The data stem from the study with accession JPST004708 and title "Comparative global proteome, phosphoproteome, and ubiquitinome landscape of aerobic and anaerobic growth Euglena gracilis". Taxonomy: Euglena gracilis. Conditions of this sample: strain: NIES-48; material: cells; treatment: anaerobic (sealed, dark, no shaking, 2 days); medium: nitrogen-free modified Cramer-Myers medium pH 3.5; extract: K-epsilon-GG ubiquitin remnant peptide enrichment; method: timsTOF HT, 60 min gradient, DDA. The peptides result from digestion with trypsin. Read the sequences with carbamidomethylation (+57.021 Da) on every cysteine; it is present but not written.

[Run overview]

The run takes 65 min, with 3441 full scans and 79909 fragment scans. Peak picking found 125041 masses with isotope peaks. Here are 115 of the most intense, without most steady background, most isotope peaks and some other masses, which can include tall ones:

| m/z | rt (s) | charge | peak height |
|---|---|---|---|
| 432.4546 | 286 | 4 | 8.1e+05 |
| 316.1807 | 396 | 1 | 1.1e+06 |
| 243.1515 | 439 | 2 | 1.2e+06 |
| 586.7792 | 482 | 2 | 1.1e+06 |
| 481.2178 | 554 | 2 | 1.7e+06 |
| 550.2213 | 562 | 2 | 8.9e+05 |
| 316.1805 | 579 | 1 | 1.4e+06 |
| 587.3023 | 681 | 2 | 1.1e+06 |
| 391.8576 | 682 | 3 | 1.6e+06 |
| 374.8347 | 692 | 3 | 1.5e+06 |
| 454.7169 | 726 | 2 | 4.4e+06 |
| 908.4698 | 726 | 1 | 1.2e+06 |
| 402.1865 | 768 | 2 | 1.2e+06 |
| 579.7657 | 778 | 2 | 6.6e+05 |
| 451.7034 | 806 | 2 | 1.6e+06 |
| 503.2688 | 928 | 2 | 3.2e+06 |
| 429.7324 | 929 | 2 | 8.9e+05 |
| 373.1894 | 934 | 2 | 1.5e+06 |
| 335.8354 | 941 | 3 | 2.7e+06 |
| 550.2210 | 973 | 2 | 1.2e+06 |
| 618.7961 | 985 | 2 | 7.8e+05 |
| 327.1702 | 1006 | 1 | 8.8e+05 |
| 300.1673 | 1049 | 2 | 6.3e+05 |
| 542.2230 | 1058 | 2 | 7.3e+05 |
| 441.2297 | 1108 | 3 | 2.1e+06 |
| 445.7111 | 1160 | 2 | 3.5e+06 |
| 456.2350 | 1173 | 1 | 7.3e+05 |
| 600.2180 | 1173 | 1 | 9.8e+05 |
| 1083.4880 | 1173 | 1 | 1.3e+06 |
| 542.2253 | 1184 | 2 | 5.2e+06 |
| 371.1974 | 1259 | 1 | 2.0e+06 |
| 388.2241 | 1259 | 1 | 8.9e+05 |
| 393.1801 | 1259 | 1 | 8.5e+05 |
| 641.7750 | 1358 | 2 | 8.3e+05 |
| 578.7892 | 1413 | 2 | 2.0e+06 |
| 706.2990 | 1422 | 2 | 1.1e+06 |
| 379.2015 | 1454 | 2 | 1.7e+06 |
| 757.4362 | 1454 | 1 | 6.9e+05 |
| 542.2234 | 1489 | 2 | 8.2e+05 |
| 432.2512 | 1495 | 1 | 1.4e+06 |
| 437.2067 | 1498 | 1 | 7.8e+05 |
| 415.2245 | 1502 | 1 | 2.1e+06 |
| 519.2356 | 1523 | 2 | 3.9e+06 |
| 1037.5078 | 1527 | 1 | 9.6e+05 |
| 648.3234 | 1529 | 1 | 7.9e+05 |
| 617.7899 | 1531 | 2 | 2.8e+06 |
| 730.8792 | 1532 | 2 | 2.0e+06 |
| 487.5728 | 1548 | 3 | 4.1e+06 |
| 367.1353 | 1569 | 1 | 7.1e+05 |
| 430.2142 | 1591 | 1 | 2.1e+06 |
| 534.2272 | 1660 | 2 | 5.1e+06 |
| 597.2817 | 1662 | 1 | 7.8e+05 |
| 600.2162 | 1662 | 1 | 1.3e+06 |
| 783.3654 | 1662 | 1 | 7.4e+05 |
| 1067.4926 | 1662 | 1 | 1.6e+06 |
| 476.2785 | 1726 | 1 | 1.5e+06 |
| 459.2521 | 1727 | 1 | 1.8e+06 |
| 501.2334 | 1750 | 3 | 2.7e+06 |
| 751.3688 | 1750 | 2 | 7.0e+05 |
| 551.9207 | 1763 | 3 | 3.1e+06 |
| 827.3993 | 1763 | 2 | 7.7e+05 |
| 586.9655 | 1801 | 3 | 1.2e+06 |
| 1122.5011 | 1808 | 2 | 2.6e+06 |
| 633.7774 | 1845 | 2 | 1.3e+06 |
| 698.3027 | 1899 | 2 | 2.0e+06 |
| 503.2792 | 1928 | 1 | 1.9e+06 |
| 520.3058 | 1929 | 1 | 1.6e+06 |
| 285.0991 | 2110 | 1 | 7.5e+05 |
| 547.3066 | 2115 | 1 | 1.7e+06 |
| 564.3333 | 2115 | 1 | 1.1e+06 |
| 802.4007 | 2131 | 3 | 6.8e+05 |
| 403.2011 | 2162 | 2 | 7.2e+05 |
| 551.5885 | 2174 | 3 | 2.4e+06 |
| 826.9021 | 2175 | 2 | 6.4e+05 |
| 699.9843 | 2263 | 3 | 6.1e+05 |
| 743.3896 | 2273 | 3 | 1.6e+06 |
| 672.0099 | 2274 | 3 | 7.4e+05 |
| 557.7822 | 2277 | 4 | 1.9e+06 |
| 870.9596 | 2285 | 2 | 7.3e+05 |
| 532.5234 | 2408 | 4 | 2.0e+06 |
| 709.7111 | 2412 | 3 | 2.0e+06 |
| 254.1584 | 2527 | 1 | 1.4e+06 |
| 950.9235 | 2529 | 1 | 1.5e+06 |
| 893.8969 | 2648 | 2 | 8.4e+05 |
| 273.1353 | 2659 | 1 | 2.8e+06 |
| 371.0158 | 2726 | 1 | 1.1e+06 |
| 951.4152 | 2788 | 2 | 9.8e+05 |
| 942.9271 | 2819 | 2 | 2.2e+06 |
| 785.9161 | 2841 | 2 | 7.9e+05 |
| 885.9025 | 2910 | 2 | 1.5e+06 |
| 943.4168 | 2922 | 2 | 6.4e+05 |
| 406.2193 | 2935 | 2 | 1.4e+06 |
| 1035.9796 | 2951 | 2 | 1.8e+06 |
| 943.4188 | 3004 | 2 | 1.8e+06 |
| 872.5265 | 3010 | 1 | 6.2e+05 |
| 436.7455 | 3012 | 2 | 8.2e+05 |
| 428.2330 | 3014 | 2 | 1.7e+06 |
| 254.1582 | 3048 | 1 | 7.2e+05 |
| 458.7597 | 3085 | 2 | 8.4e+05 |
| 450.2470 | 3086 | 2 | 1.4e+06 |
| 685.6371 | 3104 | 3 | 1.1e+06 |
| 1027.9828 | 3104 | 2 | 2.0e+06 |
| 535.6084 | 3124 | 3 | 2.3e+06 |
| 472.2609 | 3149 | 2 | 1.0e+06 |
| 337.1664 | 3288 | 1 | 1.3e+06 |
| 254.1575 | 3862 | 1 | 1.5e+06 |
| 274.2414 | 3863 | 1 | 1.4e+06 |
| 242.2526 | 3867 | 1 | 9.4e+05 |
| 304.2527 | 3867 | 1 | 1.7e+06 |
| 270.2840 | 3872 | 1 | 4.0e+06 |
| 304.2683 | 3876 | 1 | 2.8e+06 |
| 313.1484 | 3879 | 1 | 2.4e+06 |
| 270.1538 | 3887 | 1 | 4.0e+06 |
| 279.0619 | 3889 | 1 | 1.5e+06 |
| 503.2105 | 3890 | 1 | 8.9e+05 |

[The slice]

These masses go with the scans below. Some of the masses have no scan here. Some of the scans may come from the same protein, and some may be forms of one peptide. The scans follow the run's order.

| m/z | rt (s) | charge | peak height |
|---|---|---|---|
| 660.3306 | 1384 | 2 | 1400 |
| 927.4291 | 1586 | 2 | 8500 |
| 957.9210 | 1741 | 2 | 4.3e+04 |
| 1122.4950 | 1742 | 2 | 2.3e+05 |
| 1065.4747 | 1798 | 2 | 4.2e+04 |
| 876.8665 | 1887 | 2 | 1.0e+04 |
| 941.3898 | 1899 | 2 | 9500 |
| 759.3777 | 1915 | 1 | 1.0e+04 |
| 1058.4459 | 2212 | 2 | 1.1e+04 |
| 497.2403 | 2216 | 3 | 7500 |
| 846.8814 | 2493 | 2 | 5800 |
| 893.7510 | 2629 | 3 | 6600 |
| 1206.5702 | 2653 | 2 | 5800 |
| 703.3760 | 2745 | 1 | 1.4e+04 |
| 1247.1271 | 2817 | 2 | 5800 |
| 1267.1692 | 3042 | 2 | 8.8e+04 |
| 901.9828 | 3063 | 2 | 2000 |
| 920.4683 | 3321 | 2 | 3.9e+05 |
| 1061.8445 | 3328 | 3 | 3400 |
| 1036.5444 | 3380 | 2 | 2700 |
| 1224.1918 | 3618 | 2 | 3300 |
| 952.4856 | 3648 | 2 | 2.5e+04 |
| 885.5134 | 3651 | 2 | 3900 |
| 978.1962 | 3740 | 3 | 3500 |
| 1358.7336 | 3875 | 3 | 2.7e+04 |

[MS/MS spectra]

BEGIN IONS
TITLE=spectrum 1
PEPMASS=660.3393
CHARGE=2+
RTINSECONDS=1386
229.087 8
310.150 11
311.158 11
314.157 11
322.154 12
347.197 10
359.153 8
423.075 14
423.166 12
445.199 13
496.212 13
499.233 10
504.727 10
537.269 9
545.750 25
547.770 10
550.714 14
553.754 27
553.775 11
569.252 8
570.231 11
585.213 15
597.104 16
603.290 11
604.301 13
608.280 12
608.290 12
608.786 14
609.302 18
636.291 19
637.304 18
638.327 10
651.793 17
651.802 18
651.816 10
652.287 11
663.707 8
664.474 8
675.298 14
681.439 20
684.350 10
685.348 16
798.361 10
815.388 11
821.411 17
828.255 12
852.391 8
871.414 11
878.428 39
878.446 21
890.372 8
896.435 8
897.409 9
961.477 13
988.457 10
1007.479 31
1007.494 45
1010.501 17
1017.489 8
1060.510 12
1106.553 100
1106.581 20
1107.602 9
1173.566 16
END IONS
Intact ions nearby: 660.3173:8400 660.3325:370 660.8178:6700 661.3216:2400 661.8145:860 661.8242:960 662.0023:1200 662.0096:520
Best hit: NVVEGHFNIYK
ID confidence: very high
Could also be: n/a
Protein: malate synthase (MS-ICL, Q8LPA6, Euglena gracilis)
Fragment assignments: {"b6-17(2+)": 310.150, "b5": 499.233, "y9(2+)": 553.775, "y10(2+)": 603.290, "b6": 636.291, "precursor-17(2+)": 651.816, "y5": 684.350, "y6": 821.411, "y7": 878.446, "b8": 897.409, "y8": 1007.494, "b9": 1010.501, "y9": 1106.553, "b10": 1173.566}

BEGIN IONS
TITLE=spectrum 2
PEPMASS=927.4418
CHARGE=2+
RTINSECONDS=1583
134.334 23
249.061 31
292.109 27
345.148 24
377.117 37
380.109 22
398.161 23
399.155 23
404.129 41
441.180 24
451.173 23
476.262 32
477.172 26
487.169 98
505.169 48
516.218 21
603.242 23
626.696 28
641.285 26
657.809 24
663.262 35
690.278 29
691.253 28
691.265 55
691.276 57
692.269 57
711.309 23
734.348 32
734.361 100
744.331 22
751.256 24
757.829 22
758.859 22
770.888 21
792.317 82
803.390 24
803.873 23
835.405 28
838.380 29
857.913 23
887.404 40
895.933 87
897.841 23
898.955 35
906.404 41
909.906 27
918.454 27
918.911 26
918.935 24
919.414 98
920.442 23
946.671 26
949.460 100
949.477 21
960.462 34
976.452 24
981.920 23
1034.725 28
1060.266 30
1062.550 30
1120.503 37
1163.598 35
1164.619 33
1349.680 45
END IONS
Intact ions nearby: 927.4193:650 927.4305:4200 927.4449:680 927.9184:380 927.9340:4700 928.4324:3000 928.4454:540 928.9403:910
Best hit: TM[Oxidation]AGGAWTLNTGNSTTVR
ID confidence: high
Could also be: n/a
Protein: 60S large subunit ribosomal protein eL43 (A0A7L5NUA1, Euglena gracilis)
Fragment assignments: {"y4": 476.262, "b7": 691.276, "y7": 734.361, "y15-18(2+)": 758.859, "b8": 792.317, "y16(2+)": 803.390, "y8": 835.405, "b9-18": 887.404, "precursor-18(2+)": 918.454, "precursor-17(2+)": 918.935, "y9": 949.477, "y10": 1062.550, "b11": 1120.503, "y11": 1163.598, "y11+i": 1164.619, "y12": 1349.680}

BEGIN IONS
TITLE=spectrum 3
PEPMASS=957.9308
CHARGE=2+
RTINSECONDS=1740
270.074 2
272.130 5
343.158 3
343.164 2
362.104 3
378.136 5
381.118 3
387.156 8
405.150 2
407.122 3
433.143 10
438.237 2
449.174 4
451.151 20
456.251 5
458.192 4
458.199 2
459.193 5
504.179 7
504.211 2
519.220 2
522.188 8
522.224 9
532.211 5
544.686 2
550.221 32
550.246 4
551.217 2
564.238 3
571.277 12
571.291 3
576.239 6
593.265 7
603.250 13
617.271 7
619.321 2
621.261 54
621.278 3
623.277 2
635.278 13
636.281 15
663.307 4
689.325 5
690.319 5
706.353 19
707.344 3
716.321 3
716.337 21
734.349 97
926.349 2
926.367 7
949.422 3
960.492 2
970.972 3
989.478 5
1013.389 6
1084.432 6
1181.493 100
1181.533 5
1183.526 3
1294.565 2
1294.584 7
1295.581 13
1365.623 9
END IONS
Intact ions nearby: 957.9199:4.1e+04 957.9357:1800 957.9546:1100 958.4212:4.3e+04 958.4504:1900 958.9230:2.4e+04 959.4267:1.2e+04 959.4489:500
Best hit: YDTAVALPASGDDEEYAK
ID confidence: high
Could also be: n/a
Protein: Oxygen-evolving enhancer protein 1, chloroplastic (PSBO, P46483, Euglena gracilis)
Fragment assignments: {"b5": 550.246, "b6-18": 603.250, "b6": 621.278, "b7-18": 716.337, "b7": 734.349, "y8": 926.367, "precursor-17(2+)": 949.422, "b10": 989.478, "y9": 1013.389, "y10": 1084.432, "y11": 1181.493, "y12": 1294.584, "y13": 1365.623}

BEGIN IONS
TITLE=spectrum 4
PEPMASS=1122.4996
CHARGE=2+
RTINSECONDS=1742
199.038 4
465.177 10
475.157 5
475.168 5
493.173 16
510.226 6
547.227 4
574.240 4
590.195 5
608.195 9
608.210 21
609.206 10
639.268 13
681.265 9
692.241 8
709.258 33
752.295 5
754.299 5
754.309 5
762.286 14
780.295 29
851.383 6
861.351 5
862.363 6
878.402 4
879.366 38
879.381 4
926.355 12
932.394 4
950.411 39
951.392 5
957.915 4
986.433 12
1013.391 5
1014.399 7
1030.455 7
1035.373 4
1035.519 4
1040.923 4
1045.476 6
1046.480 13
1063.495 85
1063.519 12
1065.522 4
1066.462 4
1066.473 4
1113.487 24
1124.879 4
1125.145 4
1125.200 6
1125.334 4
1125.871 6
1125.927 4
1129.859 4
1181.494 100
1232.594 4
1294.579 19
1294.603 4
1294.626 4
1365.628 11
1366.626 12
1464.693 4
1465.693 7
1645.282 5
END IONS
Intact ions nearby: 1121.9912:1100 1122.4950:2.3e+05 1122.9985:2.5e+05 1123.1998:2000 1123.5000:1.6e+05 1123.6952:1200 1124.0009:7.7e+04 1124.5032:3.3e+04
Against scan 3, the neutral mass is about 329.14 Da heavier. The two peak together, so the shorter may have broken off the longer in the ion source. Recurring here: that scan's y8, y9, y11, y12 and y13. Shifted by that mass: that scan's b5 to 879.381 (b10 here), b6 to 950.411 (b11 here), b7 to 1063.495 (b12 here).
Best hit: GGASGYDTAVALPASGDDEEYAK
ID confidence: very high
Could also be: n/a
Protein: Oxygen-evolving enhancer protein 1, chloroplastic (PSBO, P46483, Euglena gracilis)
Fragment assignments: {"b7-18": 590.195, "b7": 608.210, "b7+i": 609.206, "y12-17(2+)": 639.268, "b8": 709.258, "y6": 754.309, "b9-18": 762.286, "b9": 780.295, "a10": 851.383, "b10-18": 861.351, "b10-18+i": 862.363, "b10": 879.381, "y8": 926.355, "b11-18": 932.394, "b11": 950.411, "y18(2+)": 957.915, "y19(2+)": 986.433, "y9": 1013.391, "b12-18": 1045.476, "b12": 1063.495, "y10-18": 1066.462, "precursor-18(2+)": 1113.487, "y11": 1181.494, "y12": 1294.579, "y13": 1365.628, "y13+i": 1366.626, "y14": 1464.693}

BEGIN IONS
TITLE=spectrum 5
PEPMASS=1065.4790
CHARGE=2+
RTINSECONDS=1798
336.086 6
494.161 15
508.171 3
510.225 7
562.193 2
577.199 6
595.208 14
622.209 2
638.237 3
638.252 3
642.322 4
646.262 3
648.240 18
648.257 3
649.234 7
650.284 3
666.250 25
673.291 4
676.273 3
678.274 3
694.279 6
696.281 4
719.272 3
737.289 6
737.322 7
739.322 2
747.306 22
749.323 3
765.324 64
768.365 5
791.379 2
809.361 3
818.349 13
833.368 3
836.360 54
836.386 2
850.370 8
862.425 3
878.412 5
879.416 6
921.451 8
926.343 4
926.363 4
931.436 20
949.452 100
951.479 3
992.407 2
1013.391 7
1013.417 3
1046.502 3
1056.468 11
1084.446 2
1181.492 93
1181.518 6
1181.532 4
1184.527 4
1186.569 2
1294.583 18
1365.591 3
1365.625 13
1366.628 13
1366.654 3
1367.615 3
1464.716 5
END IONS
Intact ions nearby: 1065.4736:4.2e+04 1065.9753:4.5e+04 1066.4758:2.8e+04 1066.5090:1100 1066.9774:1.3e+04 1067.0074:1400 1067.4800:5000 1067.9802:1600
Compared with scan 4, the neutral mass is about 114.04 Da lighter. Shared peaks include that scan's y8, y11, y12, y13 and y14. Moved by the same mass: scan 4's b9 to 666.250 (b7 here), b10 to 765.324 (b8 here), b11 to 836.386 (b9 here), b12 to 949.452 (b10 here).
Best hit: ASGYDTAVALPASGDDEEYAK
ID confidence: high
Could also be: n/a
Protein: Oxygen-evolving enhancer protein 1, chloroplastic (PSBO, P46483, Euglena gracilis)
Fragment assignments: {"b7-18": 648.257, "b7": 666.250, "y6-17": 737.289, "b8-18": 747.306, "b8": 765.324, "y15(2+)": 768.365, "b9-18": 818.349, "b9": 836.386, "y8": 926.363, "b10-18": 931.436, "b10": 949.452, "y9": 1013.417, "b11": 1046.502, "precursor-18(2+)": 1056.468, "y10": 1084.446, "y11": 1181.492, "b13-18": 1186.569, "y12": 1294.583, "y13": 1365.625, "y13+i": 1366.628, "y13+2i": 1367.615, "y14": 1464.716}

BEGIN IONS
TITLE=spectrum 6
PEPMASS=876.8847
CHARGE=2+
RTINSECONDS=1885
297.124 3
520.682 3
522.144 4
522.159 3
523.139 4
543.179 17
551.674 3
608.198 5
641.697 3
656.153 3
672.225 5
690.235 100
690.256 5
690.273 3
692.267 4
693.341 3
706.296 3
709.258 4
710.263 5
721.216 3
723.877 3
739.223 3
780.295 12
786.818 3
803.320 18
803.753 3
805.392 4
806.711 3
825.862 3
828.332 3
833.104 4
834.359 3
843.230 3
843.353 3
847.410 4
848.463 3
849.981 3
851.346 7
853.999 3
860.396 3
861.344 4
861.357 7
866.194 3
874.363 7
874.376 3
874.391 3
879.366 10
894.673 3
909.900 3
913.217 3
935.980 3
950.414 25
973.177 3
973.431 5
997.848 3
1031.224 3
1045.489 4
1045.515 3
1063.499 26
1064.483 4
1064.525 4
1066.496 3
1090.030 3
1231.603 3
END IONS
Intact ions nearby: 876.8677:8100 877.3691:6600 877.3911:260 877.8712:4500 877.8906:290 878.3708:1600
Relative to scan 4, this peptide measures about 491.23 Da lighter. Recurring here: scan 4's b7, b8, b9, b10, b11 and b12. Moved by the same mass: that scan's y9 to 522.159 (y5 here), y11 to 690.256 (y7 here).
Best hit: GGASGYDTAVALPASGDDE
ID confidence: high
Could also be: n/a
Protein: Oxygen-evolving enhancer protein 1, chloroplastic (PSBO, P46483, Euglena gracilis)
Fragment assignments: {"y5": 522.159, "b7": 608.198, "y7-18": 672.225, "y7": 690.256, "b8": 709.258, "b9": 780.295, "y8": 803.320, "b10-18": 861.357, "y9": 874.376, "b10": 879.366, "b11": 950.414, "y10": 973.431, "b12-18": 1045.489, "b12": 1063.499, "b14": 1231.603}

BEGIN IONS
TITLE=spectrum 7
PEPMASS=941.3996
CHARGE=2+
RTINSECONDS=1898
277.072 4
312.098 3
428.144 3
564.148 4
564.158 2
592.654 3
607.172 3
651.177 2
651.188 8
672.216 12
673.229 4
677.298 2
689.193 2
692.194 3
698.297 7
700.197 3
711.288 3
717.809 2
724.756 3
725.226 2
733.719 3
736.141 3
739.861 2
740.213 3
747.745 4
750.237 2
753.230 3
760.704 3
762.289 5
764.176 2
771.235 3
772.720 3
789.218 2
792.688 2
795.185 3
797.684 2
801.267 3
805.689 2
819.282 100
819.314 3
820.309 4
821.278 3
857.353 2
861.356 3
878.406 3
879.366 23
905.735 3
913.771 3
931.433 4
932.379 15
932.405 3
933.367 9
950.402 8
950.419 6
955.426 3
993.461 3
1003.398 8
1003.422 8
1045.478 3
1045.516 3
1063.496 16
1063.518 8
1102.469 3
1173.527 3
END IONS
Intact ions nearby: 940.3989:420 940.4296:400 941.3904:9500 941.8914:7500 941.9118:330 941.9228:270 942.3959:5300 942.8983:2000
Relative to scan 6, the neutral mass is about 129.03 Da heavier. Recurring here: that scan's b10, b11 and b12. Shifted by that mass: that scan's y5 to 651.188 (y6 here), y9 to 1003.422 (y10 here), y10 to 1102.469 (y11 here).
Best hit: GGASGYDTAVALPASGDDEE
ID confidence: high
Could also be: n/a
Protein: Oxygen-evolving enhancer protein 1, chloroplastic (PSBO, P46483, Euglena gracilis)
Fragment assignments: {"y5": 564.158, "y6": 651.188, "b9-18": 762.289, "y8-18": 801.267, "y8": 819.314, "b10-18": 861.356, "b10": 879.366, "y9": 932.379, "precursor-18(2+)": 932.405, "y9+i": 933.367, "b11": 950.419, "y10": 1003.422, "b12-18": 1045.478, "b12": 1063.496, "y11": 1102.469, "y12": 1173.527}

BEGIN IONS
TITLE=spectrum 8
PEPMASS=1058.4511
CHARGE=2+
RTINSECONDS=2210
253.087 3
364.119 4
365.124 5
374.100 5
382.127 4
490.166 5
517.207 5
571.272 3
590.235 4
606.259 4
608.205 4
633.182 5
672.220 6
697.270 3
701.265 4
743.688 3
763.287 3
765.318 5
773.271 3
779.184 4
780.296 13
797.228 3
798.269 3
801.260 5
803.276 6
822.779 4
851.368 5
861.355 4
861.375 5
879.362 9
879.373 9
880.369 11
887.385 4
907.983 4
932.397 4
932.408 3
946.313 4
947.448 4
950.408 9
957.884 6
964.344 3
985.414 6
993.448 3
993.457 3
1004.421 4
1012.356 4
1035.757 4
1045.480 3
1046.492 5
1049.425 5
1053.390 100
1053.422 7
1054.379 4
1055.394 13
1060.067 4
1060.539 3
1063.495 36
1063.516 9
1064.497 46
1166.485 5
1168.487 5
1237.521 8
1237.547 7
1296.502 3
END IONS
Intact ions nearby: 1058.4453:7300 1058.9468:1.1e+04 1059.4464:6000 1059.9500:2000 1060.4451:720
Compared with scan 4, the neutral mass is about 128.10 Da lighter. The peaks in common include that scan's b9, b10, b11 and b12. Moved by the same mass: scan 4's y8 to 798.269 (y7 here), y11 to 1053.390 (y10 here), y12 to 1166.485 (y11 here), y13 to 1237.521 (y12 here).
Best hit: GGASGYDTAVALPASGDDEEYA
ID confidence: low
Could also be: n/a
Protein: Oxygen-evolving enhancer protein 1, chloroplastic (PSBO, P46483, Euglena gracilis), if the peptide is right
Fragment assignments: {"b7-18": 590.235, "y5-18": 608.205, "b9": 780.296, "y7": 798.269, "a10": 851.368, "b10-18": 861.375, "b10": 879.373, "b11-18": 932.408, "b11": 950.408, "b12-18": 1045.480, "precursor-18(2+)": 1049.425, "y10": 1053.390, "y10+i": 1054.379, "b12": 1063.516, "y11": 1166.485, "y12": 1237.521}

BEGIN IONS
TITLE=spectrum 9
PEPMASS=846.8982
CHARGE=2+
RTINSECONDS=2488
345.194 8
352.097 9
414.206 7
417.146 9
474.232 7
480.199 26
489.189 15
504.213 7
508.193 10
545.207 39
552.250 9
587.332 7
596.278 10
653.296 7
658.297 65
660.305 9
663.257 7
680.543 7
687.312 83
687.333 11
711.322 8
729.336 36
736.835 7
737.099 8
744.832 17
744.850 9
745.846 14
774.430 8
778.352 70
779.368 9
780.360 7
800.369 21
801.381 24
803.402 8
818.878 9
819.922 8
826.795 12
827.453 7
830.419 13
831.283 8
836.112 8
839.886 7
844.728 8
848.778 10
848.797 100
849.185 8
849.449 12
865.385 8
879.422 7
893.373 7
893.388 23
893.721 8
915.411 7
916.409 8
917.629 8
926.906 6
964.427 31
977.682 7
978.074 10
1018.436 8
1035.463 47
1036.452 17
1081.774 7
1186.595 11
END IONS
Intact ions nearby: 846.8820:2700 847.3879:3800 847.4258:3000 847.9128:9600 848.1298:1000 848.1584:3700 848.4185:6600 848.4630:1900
Best hit: GFDPAGLAADPETFER
ID confidence: high
Could also be: n/a
Protein: a variant or close relative of Chloroplast light-harvesting complex I protein Lhca2 (A4QPI4, Euglena gracilis)
Fragment assignments: {"y4": 552.250, "b7": 658.297, "y13(2+)": 687.333, "b8-18": 711.322, "b8": 729.336, "y14(2+)": 744.850, "y6": 778.352, "y6+i": 779.368, "y6+2i": 780.360, "b9": 800.369, "y7": 893.388, "b10": 915.411, "y8": 964.427, "y9-17": 1018.436, "y9": 1035.463, "y9+i": 1036.452}

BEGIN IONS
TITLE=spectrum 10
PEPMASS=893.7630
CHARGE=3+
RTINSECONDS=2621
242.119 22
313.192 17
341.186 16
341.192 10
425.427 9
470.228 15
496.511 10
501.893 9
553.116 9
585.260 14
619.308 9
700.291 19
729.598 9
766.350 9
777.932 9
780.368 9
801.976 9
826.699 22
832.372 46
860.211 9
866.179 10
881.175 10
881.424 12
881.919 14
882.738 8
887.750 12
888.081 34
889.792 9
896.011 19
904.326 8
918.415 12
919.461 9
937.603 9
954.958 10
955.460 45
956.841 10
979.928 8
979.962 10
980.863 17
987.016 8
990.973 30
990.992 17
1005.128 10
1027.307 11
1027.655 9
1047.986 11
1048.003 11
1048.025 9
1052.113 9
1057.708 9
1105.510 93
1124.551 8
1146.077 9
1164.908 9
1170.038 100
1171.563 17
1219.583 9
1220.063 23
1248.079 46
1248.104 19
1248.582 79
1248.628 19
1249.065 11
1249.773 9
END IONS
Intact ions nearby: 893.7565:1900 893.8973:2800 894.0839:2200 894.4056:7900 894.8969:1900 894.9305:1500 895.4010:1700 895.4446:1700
Best hit: AIGVEDDAFNTFFSETGAGK[GG]HVPR
ID confidence: high
Could also be: n/a
Protein: Tubulin alpha chain (TUBA, P33625, Euglena gracilis)
Fragment assignments: {"b7": 700.291, "y15(2+)": 881.424, "y15(2+)+i": 881.919, "precursor-18(3+)": 887.750, "precursor-17(3+)": 888.081, "b9": 918.415, "y16(2+)": 954.958, "y18(2+)": 1048.003, "y19(2+)": 1105.510, "y20(2+)": 1170.038, "y21(2+)": 1219.583, "y22(2+)": 1248.079, "y22(2+)+i": 1248.582, "y22(2+)+2i": 1249.065}

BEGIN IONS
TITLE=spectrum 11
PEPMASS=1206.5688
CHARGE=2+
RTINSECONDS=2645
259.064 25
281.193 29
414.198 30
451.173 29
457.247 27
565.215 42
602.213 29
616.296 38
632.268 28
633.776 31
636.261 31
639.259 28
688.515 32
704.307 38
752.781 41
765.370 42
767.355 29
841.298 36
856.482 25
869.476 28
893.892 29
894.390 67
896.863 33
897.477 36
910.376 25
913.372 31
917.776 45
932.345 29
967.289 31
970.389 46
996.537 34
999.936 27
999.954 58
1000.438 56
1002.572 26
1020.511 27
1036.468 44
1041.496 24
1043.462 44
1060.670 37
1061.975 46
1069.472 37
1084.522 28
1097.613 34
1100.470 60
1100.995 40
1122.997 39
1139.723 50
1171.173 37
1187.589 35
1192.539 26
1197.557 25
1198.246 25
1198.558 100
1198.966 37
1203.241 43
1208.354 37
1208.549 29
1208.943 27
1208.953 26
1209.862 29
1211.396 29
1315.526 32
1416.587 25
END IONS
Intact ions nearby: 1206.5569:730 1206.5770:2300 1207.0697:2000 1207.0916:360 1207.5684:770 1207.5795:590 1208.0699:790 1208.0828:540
Best hit: IVNSPCILVTGEYGWSANM[Oxidation]ER
ID confidence: high
Could also be: n/a
Protein: Heat shock protein 90 (Q6WGI6, Euglena gracilis)
Fragment assignments: {"y4": 565.215, "y5": 636.261, "b7-17": 767.355, "a8": 869.476, "b8": 897.477, "b9": 996.537, "y17(2+)": 999.954, "y18(2+)": 1043.462, "b10": 1097.613, "y19(2+)": 1100.470, "precursor-18(2+)": 1197.557, "y11": 1315.526, "y12": 1416.587}

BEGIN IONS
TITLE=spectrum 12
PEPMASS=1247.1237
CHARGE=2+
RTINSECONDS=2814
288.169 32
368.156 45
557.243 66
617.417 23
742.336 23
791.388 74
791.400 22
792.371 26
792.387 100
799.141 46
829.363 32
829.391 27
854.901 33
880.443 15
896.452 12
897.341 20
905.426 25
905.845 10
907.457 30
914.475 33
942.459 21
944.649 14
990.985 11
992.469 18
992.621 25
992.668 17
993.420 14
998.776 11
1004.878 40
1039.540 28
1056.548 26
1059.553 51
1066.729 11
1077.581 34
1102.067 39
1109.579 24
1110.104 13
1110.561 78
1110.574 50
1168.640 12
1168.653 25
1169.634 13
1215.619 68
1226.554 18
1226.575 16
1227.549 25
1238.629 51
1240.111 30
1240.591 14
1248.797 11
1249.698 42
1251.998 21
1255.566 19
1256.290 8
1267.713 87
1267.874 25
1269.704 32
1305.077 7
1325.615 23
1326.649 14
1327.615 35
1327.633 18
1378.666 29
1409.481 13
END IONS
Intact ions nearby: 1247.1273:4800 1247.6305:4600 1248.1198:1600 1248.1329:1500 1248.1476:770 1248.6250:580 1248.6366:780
Best hit: AGM[Oxidation]PALQGSILLVSM[Oxidation]SNPQYDIR
ID confidence: high
Could also be: n/a
Protein: Polypyrimidine tract-binding protein 1/2 (PTBP-E, A0AA51YE80, Euglena gracilis)
Fragment assignments: {"b8": 742.336, "y6": 791.400, "b9": 829.391, "y16-17(2+)": 896.452, "y7": 905.426, "a10": 914.475, "b10": 942.459, "y8": 992.469, "y20-64(2+)": 1077.581, "y20(2+)": 1109.579, "b12": 1168.640, "b12+i": 1169.634, "y10": 1226.554, "y10+i": 1227.549, "precursor-17(2+)": 1238.629, "b13-18": 1249.698, "b13": 1267.713, "y11": 1325.615}

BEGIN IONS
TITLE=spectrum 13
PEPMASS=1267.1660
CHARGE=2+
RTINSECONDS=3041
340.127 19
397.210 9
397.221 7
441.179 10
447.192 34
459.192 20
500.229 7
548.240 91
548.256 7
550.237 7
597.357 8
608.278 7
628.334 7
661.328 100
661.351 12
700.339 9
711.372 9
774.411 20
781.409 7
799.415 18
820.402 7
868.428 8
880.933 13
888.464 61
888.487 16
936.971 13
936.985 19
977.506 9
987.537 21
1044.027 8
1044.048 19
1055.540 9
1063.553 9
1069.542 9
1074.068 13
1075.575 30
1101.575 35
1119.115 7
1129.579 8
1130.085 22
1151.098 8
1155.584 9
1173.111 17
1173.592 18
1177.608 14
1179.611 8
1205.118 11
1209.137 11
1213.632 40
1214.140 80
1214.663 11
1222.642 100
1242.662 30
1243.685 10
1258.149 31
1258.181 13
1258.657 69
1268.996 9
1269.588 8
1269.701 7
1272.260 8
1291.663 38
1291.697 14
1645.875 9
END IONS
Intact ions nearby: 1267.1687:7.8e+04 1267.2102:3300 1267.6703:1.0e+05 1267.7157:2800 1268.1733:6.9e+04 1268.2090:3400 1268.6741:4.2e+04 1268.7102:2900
Best hit: SPLVNLSEHLSNPASVNILTGGGSVA
ID confidence: high
Could also be: n/a
Protein: Chloroplast light-harvesting complex I protein Lhca2 (A4QPI4, Euglena gracilis)
Fragment assignments: {"y7": 548.256, "y8": 661.351, "y9": 774.411, "y10": 888.487, "b18(2+)": 936.985, "b9": 977.506, "y11": 987.537, "b20(2+)": 1044.048, "b21-18(2+)": 1063.553, "b23(2+)": 1129.579, "b23(2+)+i": 1130.085, "b24(2+)": 1173.111, "b11": 1177.608, "b25-18(2+)": 1213.632, "b25-17(2+)": 1214.140, "y25-18(2+)": 1214.663, "b25(2+)": 1222.642, "y14": 1242.662, "y14+i": 1243.685, "precursor-18(2+)": 1258.149, "precursor-17(2+)": 1258.657, "b12": 1291.663, "b16": 1645.875}

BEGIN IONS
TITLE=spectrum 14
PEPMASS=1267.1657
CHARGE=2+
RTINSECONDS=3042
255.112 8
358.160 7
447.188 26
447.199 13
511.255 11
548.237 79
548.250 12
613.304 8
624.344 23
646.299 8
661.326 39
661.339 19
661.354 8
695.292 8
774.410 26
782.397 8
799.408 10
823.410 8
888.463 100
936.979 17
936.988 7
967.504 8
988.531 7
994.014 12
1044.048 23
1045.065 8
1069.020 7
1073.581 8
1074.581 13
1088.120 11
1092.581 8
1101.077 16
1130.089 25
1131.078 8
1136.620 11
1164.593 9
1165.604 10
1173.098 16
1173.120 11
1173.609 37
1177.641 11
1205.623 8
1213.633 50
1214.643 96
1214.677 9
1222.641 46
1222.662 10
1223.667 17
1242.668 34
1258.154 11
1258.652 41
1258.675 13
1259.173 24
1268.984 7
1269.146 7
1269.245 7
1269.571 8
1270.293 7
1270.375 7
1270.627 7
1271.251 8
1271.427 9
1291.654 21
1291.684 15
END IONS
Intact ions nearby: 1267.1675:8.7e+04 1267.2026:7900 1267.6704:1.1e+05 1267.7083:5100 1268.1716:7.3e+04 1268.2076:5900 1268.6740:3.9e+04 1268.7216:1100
Same precursor as scan 13 and at about the same time. Shared peaks include that scan's b18(2+), b20(2+), b24(2+), b25(2+), y7, y8, y9 and y14.
Best hit: SPLVNLSEHLSNPASVNILTGGGSVA
ID confidence: very high
Could also be: n/a
Protein: Chloroplast light-harvesting complex I protein Lhca2 (A4QPI4, Euglena gracilis)
Fragment assignments: {"y6": 447.199, "y7": 548.250, "b6": 624.344, "y8": 661.354, "y9": 774.410, "b16(2+)": 823.410, "y10": 888.463, "b18(2+)": 936.988, "b20(2+)": 1044.048, "y22(2+)": 1069.020, "b10-17": 1073.581, "y12": 1074.581, "b22-17(2+)": 1092.581, "b22(2+)": 1101.077, "b24-17(2+)": 1164.593, "b24(2+)": 1173.098, "b24(2+)+i": 1173.609, "b11": 1177.641, "b25-18(2+)": 1213.633, "y25-18(2+)": 1214.643, "b25(2+)": 1222.641, "y25(2+)": 1223.667, "y14": 1242.668, "precursor-18(2+)": 1258.154, "precursor-17(2+)": 1258.652, "precursor-18(2+)+i": 1258.675, "precursor-18(2+)+2i": 1259.173, "b12": 1291.654}

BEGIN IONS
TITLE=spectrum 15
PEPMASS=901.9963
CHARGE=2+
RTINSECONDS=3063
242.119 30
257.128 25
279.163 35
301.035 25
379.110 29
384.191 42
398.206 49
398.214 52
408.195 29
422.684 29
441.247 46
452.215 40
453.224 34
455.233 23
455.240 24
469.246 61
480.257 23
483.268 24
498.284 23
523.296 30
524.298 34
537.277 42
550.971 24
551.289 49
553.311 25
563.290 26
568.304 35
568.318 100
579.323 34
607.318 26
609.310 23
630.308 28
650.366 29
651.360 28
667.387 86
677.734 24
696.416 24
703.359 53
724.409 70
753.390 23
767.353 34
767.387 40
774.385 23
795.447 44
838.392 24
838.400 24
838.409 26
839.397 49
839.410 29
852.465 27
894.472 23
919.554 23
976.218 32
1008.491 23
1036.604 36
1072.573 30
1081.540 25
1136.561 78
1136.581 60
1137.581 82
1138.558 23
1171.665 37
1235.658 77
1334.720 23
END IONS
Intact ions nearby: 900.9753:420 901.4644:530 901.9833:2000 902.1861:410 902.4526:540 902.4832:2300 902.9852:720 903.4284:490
Best hit: ALNVAVVGAGLAGMITAM[Oxidation]K
ID confidence: high
Could also be: ALNVAVVGAGLAGM[Oxidation]ITAMK (very low)
Same sequence; the site is what is uncertain.
Protein: Zeta-carotene desaturase, chloroplastic/chromoplastic (crtQ, A0A455R611, Euglena gracilis)
Fragment assignments under the best match: {"b6": 568.318, "y5": 579.323, "y13-18(2+)": 609.310, "b7-17": 650.366, "b7": 667.387, "y15(2+)": 703.359, "b8": 724.409, "y7": 767.387, "b9": 795.447, "y8": 838.409, "b10": 852.465, "y10": 1008.491, "b12": 1036.604, "y12-64": 1072.573, "y12": 1136.581, "y12+i": 1137.581, "y13": 1235.658, "y14": 1334.720}

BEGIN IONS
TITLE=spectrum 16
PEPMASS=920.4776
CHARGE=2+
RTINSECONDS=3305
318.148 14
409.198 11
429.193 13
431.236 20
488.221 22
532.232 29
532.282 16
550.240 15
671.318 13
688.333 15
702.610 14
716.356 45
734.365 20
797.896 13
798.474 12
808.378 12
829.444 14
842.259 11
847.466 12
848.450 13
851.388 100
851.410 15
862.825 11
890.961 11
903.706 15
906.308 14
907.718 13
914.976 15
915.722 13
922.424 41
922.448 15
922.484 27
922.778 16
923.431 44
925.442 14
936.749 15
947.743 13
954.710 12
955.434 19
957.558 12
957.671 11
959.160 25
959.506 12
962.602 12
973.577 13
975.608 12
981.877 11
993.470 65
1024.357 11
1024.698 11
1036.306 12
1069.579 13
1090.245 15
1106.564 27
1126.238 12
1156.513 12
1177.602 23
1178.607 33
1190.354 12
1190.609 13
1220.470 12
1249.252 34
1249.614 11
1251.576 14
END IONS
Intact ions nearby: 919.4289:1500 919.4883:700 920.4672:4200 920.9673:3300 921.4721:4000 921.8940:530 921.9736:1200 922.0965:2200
Best hit: LGFITMAIAAPTEYWR
ID confidence: high
Could also be: n/a
Protein: Chloroplast light-harvesting complex I protein Lhca2 (A4QPI4, Euglena gracilis)
Fragment assignments: {"y8-18(2+)": 488.221, "b7-18": 716.356, "b8-18": 829.444, "b8": 847.466, "y6": 851.410, "y7": 922.448, "y8": 993.470, "y9": 1106.564, "y10": 1177.602}

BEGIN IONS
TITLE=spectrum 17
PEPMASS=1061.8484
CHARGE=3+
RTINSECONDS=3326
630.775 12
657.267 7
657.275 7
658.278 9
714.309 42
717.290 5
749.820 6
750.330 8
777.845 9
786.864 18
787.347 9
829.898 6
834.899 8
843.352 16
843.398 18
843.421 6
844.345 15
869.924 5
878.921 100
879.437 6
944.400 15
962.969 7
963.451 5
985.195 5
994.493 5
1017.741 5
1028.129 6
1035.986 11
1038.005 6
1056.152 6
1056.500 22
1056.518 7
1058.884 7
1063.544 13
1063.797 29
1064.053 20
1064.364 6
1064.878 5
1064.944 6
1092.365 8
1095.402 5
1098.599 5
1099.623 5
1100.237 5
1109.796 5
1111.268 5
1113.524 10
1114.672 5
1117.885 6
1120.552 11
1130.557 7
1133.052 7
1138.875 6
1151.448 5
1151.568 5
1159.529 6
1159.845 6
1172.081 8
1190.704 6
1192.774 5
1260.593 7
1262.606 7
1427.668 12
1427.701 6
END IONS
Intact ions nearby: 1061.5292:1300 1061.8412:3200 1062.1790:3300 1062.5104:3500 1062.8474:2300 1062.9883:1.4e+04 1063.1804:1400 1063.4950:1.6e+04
Best hit: TQSEDRPLWFPNTLAPSWLTGEYFGDR
ID confidence: high
Could also be: n/a
Protein: a variant or close relative of Chloroplast light-harvesting complex I protein Lhca2 (A4QPI4, Euglena gracilis)
Fragment assignments: {"b10(2+)": 630.775, "y5": 657.275, "y12(2+)": 714.309, "b6": 717.290, "y13(2+)": 749.820, "y13(2+)+i": 750.330, "b13-18(2+)": 777.845, "b13(2+)": 786.864, "b14-17(2+)": 834.899, "y7": 843.352, "b14(2+)": 843.421, "y7+i": 844.345, "b15-18(2+)": 869.924, "b15(2+)": 878.921, "b15(2+)+i": 879.437, "y8": 944.400, "y18(2+)": 1035.986, "precursor-17(3+)": 1056.152, "precursor-17(3+)+i": 1056.500, "b9": 1113.524, "b19(2+)": 1120.552, "b10": 1260.593, "y12": 1427.668}

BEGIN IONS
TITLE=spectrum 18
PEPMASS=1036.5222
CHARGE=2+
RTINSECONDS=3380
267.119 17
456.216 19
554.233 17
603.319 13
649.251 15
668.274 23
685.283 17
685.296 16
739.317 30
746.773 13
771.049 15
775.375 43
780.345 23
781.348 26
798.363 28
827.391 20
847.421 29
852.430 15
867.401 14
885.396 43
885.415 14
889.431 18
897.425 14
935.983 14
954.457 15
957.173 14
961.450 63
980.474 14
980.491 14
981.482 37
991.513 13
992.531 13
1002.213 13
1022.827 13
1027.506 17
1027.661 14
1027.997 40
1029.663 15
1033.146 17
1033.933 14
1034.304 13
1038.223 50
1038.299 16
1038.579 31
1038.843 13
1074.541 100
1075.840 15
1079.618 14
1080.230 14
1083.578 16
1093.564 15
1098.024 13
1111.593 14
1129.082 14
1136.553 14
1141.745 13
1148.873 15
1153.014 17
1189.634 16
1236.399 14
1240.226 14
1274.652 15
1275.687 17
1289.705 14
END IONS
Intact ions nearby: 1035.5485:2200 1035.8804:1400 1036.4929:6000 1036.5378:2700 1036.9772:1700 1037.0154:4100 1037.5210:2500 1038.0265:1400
Best hit: FFTASMLSIIDAGDSDIIR
ID confidence: high
Could also be: n/a
Protein: 60S large subunit ribosomal protein eL30 (A0A7L5NT21, Euglena gracilis)
Fragment assignments: {"y5": 603.319, "b6": 685.296, "y7": 775.375, "b7-18": 780.345, "b7": 798.363, "b8-18": 867.401, "b8": 885.415, "y17(2+)": 889.431, "y18-17(2+)": 954.457, "y9": 961.450, "b9-18": 980.491, "precursor-18(2+)": 1027.506, "precursor-17(2+)": 1027.997, "y10": 1074.541, "a10": 1083.578, "b10-18": 1093.564, "b10": 1111.593, "y12": 1274.652}

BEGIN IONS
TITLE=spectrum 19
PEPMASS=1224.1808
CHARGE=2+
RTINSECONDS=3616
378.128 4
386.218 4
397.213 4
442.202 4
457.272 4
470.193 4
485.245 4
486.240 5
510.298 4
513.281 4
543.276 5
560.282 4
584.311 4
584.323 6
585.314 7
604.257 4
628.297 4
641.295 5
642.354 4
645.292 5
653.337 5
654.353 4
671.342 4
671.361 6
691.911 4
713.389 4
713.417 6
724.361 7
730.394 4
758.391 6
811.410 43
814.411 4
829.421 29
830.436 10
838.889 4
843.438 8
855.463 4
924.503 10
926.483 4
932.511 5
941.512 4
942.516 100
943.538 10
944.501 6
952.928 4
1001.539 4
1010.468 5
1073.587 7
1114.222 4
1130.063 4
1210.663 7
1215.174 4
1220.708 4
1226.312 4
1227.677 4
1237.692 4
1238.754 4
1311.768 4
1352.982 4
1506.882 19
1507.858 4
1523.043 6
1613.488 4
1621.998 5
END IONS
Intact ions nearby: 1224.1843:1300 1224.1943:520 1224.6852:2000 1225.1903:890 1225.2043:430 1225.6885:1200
Best hit: ALVTQASSAIPVVPLYICLLYR
ID confidence: high
Could also be: n/a
Protein: Trans-2-enoyl-CoA reductase (TER, Q5EU90, Euglena gracilis)
Fragment assignments: {"b5": 513.281, "b6": 584.323, "b7-18": 653.337, "b7-17": 654.353, "b7": 671.361, "y5": 724.361, "a8": 730.394, "b8": 758.391, "b9-18": 811.410, "b9": 829.421, "b9+i": 830.436, "b10-18": 924.503, "y16(2+)": 932.511, "b10": 942.516, "y19-18(2+)": 1073.587, "y9": 1210.663, "precursor-18(2+)": 1215.174, "b13-17": 1220.708, "b13": 1237.692}

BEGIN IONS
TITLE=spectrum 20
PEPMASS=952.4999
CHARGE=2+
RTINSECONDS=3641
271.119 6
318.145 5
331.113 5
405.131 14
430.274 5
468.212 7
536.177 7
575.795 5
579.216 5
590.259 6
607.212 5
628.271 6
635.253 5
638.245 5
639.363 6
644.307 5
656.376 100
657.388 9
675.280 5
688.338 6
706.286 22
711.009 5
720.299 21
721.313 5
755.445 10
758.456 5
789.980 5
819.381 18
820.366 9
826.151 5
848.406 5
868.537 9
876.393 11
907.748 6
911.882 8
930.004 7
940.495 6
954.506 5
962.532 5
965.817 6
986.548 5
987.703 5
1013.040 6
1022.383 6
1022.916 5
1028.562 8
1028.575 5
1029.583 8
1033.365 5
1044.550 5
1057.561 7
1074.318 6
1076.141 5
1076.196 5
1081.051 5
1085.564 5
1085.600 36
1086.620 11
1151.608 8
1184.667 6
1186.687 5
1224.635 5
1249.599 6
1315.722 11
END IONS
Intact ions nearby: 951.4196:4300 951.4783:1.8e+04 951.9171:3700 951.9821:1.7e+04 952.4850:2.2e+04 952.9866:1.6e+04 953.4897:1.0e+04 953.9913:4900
Best hit: LAMLCMVGCIVPELLGK
ID confidence: high
Could also be: n/a
Protein: Chloroplast light-harvesting complex I protein Lhca2 (A4QPI4, Euglena gracilis)
Fragment assignments: {"y6-17": 639.363, "y6": 656.376, "y6+i": 657.388, "b6": 720.299, "b6+i": 721.313, "y7": 755.445, "b7": 819.381, "a8": 848.406, "y8": 868.537, "b8": 876.393, "y9": 1028.575, "y10": 1085.600, "y10+i": 1086.620, "y11": 1184.667, "y12": 1315.722}

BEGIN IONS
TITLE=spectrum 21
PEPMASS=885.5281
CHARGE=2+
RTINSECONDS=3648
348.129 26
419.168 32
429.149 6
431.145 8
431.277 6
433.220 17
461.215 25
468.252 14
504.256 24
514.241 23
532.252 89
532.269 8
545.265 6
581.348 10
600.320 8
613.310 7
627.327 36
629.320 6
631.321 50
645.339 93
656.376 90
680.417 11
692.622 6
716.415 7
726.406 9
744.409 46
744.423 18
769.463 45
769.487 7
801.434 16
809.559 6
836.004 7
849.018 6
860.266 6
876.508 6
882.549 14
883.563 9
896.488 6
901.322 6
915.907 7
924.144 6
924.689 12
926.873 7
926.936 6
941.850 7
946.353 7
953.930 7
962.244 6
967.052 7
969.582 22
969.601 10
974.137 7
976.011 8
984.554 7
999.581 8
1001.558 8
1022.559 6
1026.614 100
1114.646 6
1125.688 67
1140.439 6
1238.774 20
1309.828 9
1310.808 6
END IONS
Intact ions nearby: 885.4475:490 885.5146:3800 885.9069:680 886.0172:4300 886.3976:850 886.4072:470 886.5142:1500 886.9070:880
Best hit: LSM[Oxidation]LAIVGSILPELLGK
ID confidence: very high
Could also be: n/a
Protein: Chloroplast light-harvesting complex I protein (Lhca5, A8HPC6, Euglena gracilis)
Fragment assignments: {"b5": 532.269, "b6-18": 627.327, "b6": 645.339, "y6": 656.376, "b7-18": 726.406, "b7": 744.423, "y7": 769.487, "b8": 801.434, "precursor-18(2+)": 876.508, "y8": 882.549, "y8+i": 883.563, "y9": 969.601, "b10": 1001.558, "y10": 1026.614, "b11": 1114.646, "y11": 1125.688, "y12": 1238.774, "y13": 1309.828}

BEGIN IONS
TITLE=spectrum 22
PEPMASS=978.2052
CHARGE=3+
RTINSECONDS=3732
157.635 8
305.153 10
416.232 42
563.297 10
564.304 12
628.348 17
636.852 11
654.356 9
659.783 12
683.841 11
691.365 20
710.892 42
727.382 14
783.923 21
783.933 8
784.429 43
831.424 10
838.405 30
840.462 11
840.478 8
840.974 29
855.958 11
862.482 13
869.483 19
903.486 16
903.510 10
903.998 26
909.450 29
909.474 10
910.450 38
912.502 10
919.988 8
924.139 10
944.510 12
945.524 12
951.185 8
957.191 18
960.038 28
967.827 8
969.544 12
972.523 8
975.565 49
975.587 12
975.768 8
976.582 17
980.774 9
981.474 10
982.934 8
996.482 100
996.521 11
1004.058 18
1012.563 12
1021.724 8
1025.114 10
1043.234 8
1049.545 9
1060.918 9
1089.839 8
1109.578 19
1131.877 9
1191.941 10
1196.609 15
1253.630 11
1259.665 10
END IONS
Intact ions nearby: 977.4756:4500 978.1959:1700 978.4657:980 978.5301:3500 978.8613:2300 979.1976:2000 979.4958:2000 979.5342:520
Best hit: WLAVHALAIPTVFFLGSISAM[Oxidation]QFIQR
ID confidence: high
Could also be: n/a
Protein: Cytochrome b559 subunit beta (psbF, P05334, Euglena gracilis)
Fragment assignments: {"b12(2+)": 636.852, "y12(2+)": 683.841, "y5": 691.365, "b14(2+)": 783.933, "y6": 838.405, "b15(2+)": 840.478, "b8": 862.482, "b17-18(2+)": 903.510, "y7": 909.450, "b17(2+)": 912.502, "b18-18(2+)": 960.038, "precursor-17(3+)": 972.523, "b9": 975.587, "y8": 996.482, "b19(2+)": 1012.563, "y9": 1109.578, "y10": 1196.609, "y11": 1253.630}

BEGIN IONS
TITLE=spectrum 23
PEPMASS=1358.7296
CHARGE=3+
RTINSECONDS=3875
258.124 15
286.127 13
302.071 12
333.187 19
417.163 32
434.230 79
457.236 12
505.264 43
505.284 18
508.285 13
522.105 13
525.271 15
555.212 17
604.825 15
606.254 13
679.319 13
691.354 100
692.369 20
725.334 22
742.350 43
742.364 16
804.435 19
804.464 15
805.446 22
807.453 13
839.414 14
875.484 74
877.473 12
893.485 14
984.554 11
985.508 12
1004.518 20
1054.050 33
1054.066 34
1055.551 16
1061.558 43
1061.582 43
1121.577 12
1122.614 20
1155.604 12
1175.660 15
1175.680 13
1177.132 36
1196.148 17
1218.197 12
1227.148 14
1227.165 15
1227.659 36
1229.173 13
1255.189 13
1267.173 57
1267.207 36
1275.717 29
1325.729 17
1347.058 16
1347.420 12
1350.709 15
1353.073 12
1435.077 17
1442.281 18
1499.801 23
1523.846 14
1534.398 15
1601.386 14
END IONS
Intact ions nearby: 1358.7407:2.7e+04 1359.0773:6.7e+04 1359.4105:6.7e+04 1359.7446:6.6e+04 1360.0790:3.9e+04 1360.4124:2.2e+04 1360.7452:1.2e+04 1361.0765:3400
Best hit: LNGEGTGLPLGINDPILFWVMLTVFTTIWALWATSVK
ID confidence: high
Could also be: n/a
Protein: PSII 6.1 kDa protein (psbW, D8VER0, Euglena gracilis)
Fragment assignments: {"y5": 505.284, "y6": 691.354, "y6+i": 692.369, "b8-17": 725.334, "b8": 742.364, "y7": 804.464, "b9": 839.414, "y8": 875.484, "y17(2+)": 984.554, "y9": 1061.582, "b12": 1122.614, "y11": 1275.717, "precursor-17(3+)": 1353.073, "y13": 1523.846}

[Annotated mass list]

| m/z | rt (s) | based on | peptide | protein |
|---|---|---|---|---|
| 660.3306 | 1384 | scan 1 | NVVEGHFNIYK | MS-ICL |
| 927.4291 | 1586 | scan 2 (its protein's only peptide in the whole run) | TM[Oxidation]AGGAWTLNTGNSTTVR | 60S large subunit ribosomal protein eL43 (A0A7L5NUA1) (rests on one peptide) |
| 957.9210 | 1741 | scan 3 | YDTAVALPASGDDEEYAK | PSBO |
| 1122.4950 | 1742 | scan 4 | GGASGYDTAVALPASGDDEEYAK | PSBO |
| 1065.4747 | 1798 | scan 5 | ASGYDTAVALPASGDDEEYAK | PSBO |
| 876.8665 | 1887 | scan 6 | GGASGYDTAVALPASGDDE | PSBO |
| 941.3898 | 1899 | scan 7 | GGASGYDTAVALPASGDDEE | PSBO |
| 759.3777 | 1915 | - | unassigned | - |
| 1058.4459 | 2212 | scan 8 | GGASGYDTAVALPASGDDEEYA (uncertain) | PSBO, if the peptide is right |
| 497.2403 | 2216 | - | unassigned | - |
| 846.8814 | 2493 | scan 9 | GFDPAGLAADPETFER | a variant or close relative of Chloroplast light-harvesting complex I protein Lhca2 (A4QPI4) |
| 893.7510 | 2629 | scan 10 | AIGVEDDAFNTFFSETGAGK[GG]HVPR | TUBA |
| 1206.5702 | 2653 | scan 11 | IVNSPCILVTGEYGWSANM[Oxidation]ER | Heat shock protein 90 (Q6WGI6) |
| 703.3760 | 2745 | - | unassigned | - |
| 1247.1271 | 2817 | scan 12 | AGM[Oxidation]PALQGSILLVSM[Oxidation]SNPQYDIR | PTBP-E |
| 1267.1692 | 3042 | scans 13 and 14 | SPLVNLSEHLSNPASVNILTGGGSVA | Chloroplast light-harvesting complex I protein Lhca2 (A4QPI4) |
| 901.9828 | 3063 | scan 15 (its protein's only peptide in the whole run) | ALNVAVVGAGLAGMITAM[Oxidation]K (site uncertain) | crtQ (rests on one peptide) |
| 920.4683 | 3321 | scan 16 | LGFITMAIAAPTEYWR | Chloroplast light-harvesting complex I protein Lhca2 (A4QPI4) |
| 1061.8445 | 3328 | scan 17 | TQSEDRPLWFPNTLAPSWLTGEYFGDR | a variant or close relative of Chloroplast light-harvesting complex I protein Lhca2 (A4QPI4) |
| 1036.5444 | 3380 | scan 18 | FFTASMLSIIDAGDSDIIR | 60S large subunit ribosomal protein eL30 (A0A7L5NT21) |
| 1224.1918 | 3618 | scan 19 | ALVTQASSAIPVVPLYICLLYR | TER |
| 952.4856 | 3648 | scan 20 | LAMLCMVGCIVPELLGK | Chloroplast light-harvesting complex I protein Lhca2 (A4QPI4) |
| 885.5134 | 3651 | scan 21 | LSM[Oxidation]LAIVGSILPELLGK | Lhca5 |
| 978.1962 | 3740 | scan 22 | WLAVHALAIPTVFFLGSISAM[Oxidation]QFIQR | psbF |
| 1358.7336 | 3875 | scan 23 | LNGEGTGLPLGINDPILFWVMLTVFTTIWALWATSVK | psbW |

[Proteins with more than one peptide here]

- Scans 3, 4, 5, 6 and 7: 5 peptides of Oxygen-evolving enhancer protein 1, chloroplastic (PSBO, P46483, Euglena gracilis). These scans cover residues 253-275 of its 338 residues. Scan 8 may belong here too.
- Scans 9, 13, 14, 16, 17 and 20: 5 peptides of Chloroplast light-harvesting complex I protein Lhca2 (A4QPI4, Euglena gracilis) or of its close relatives.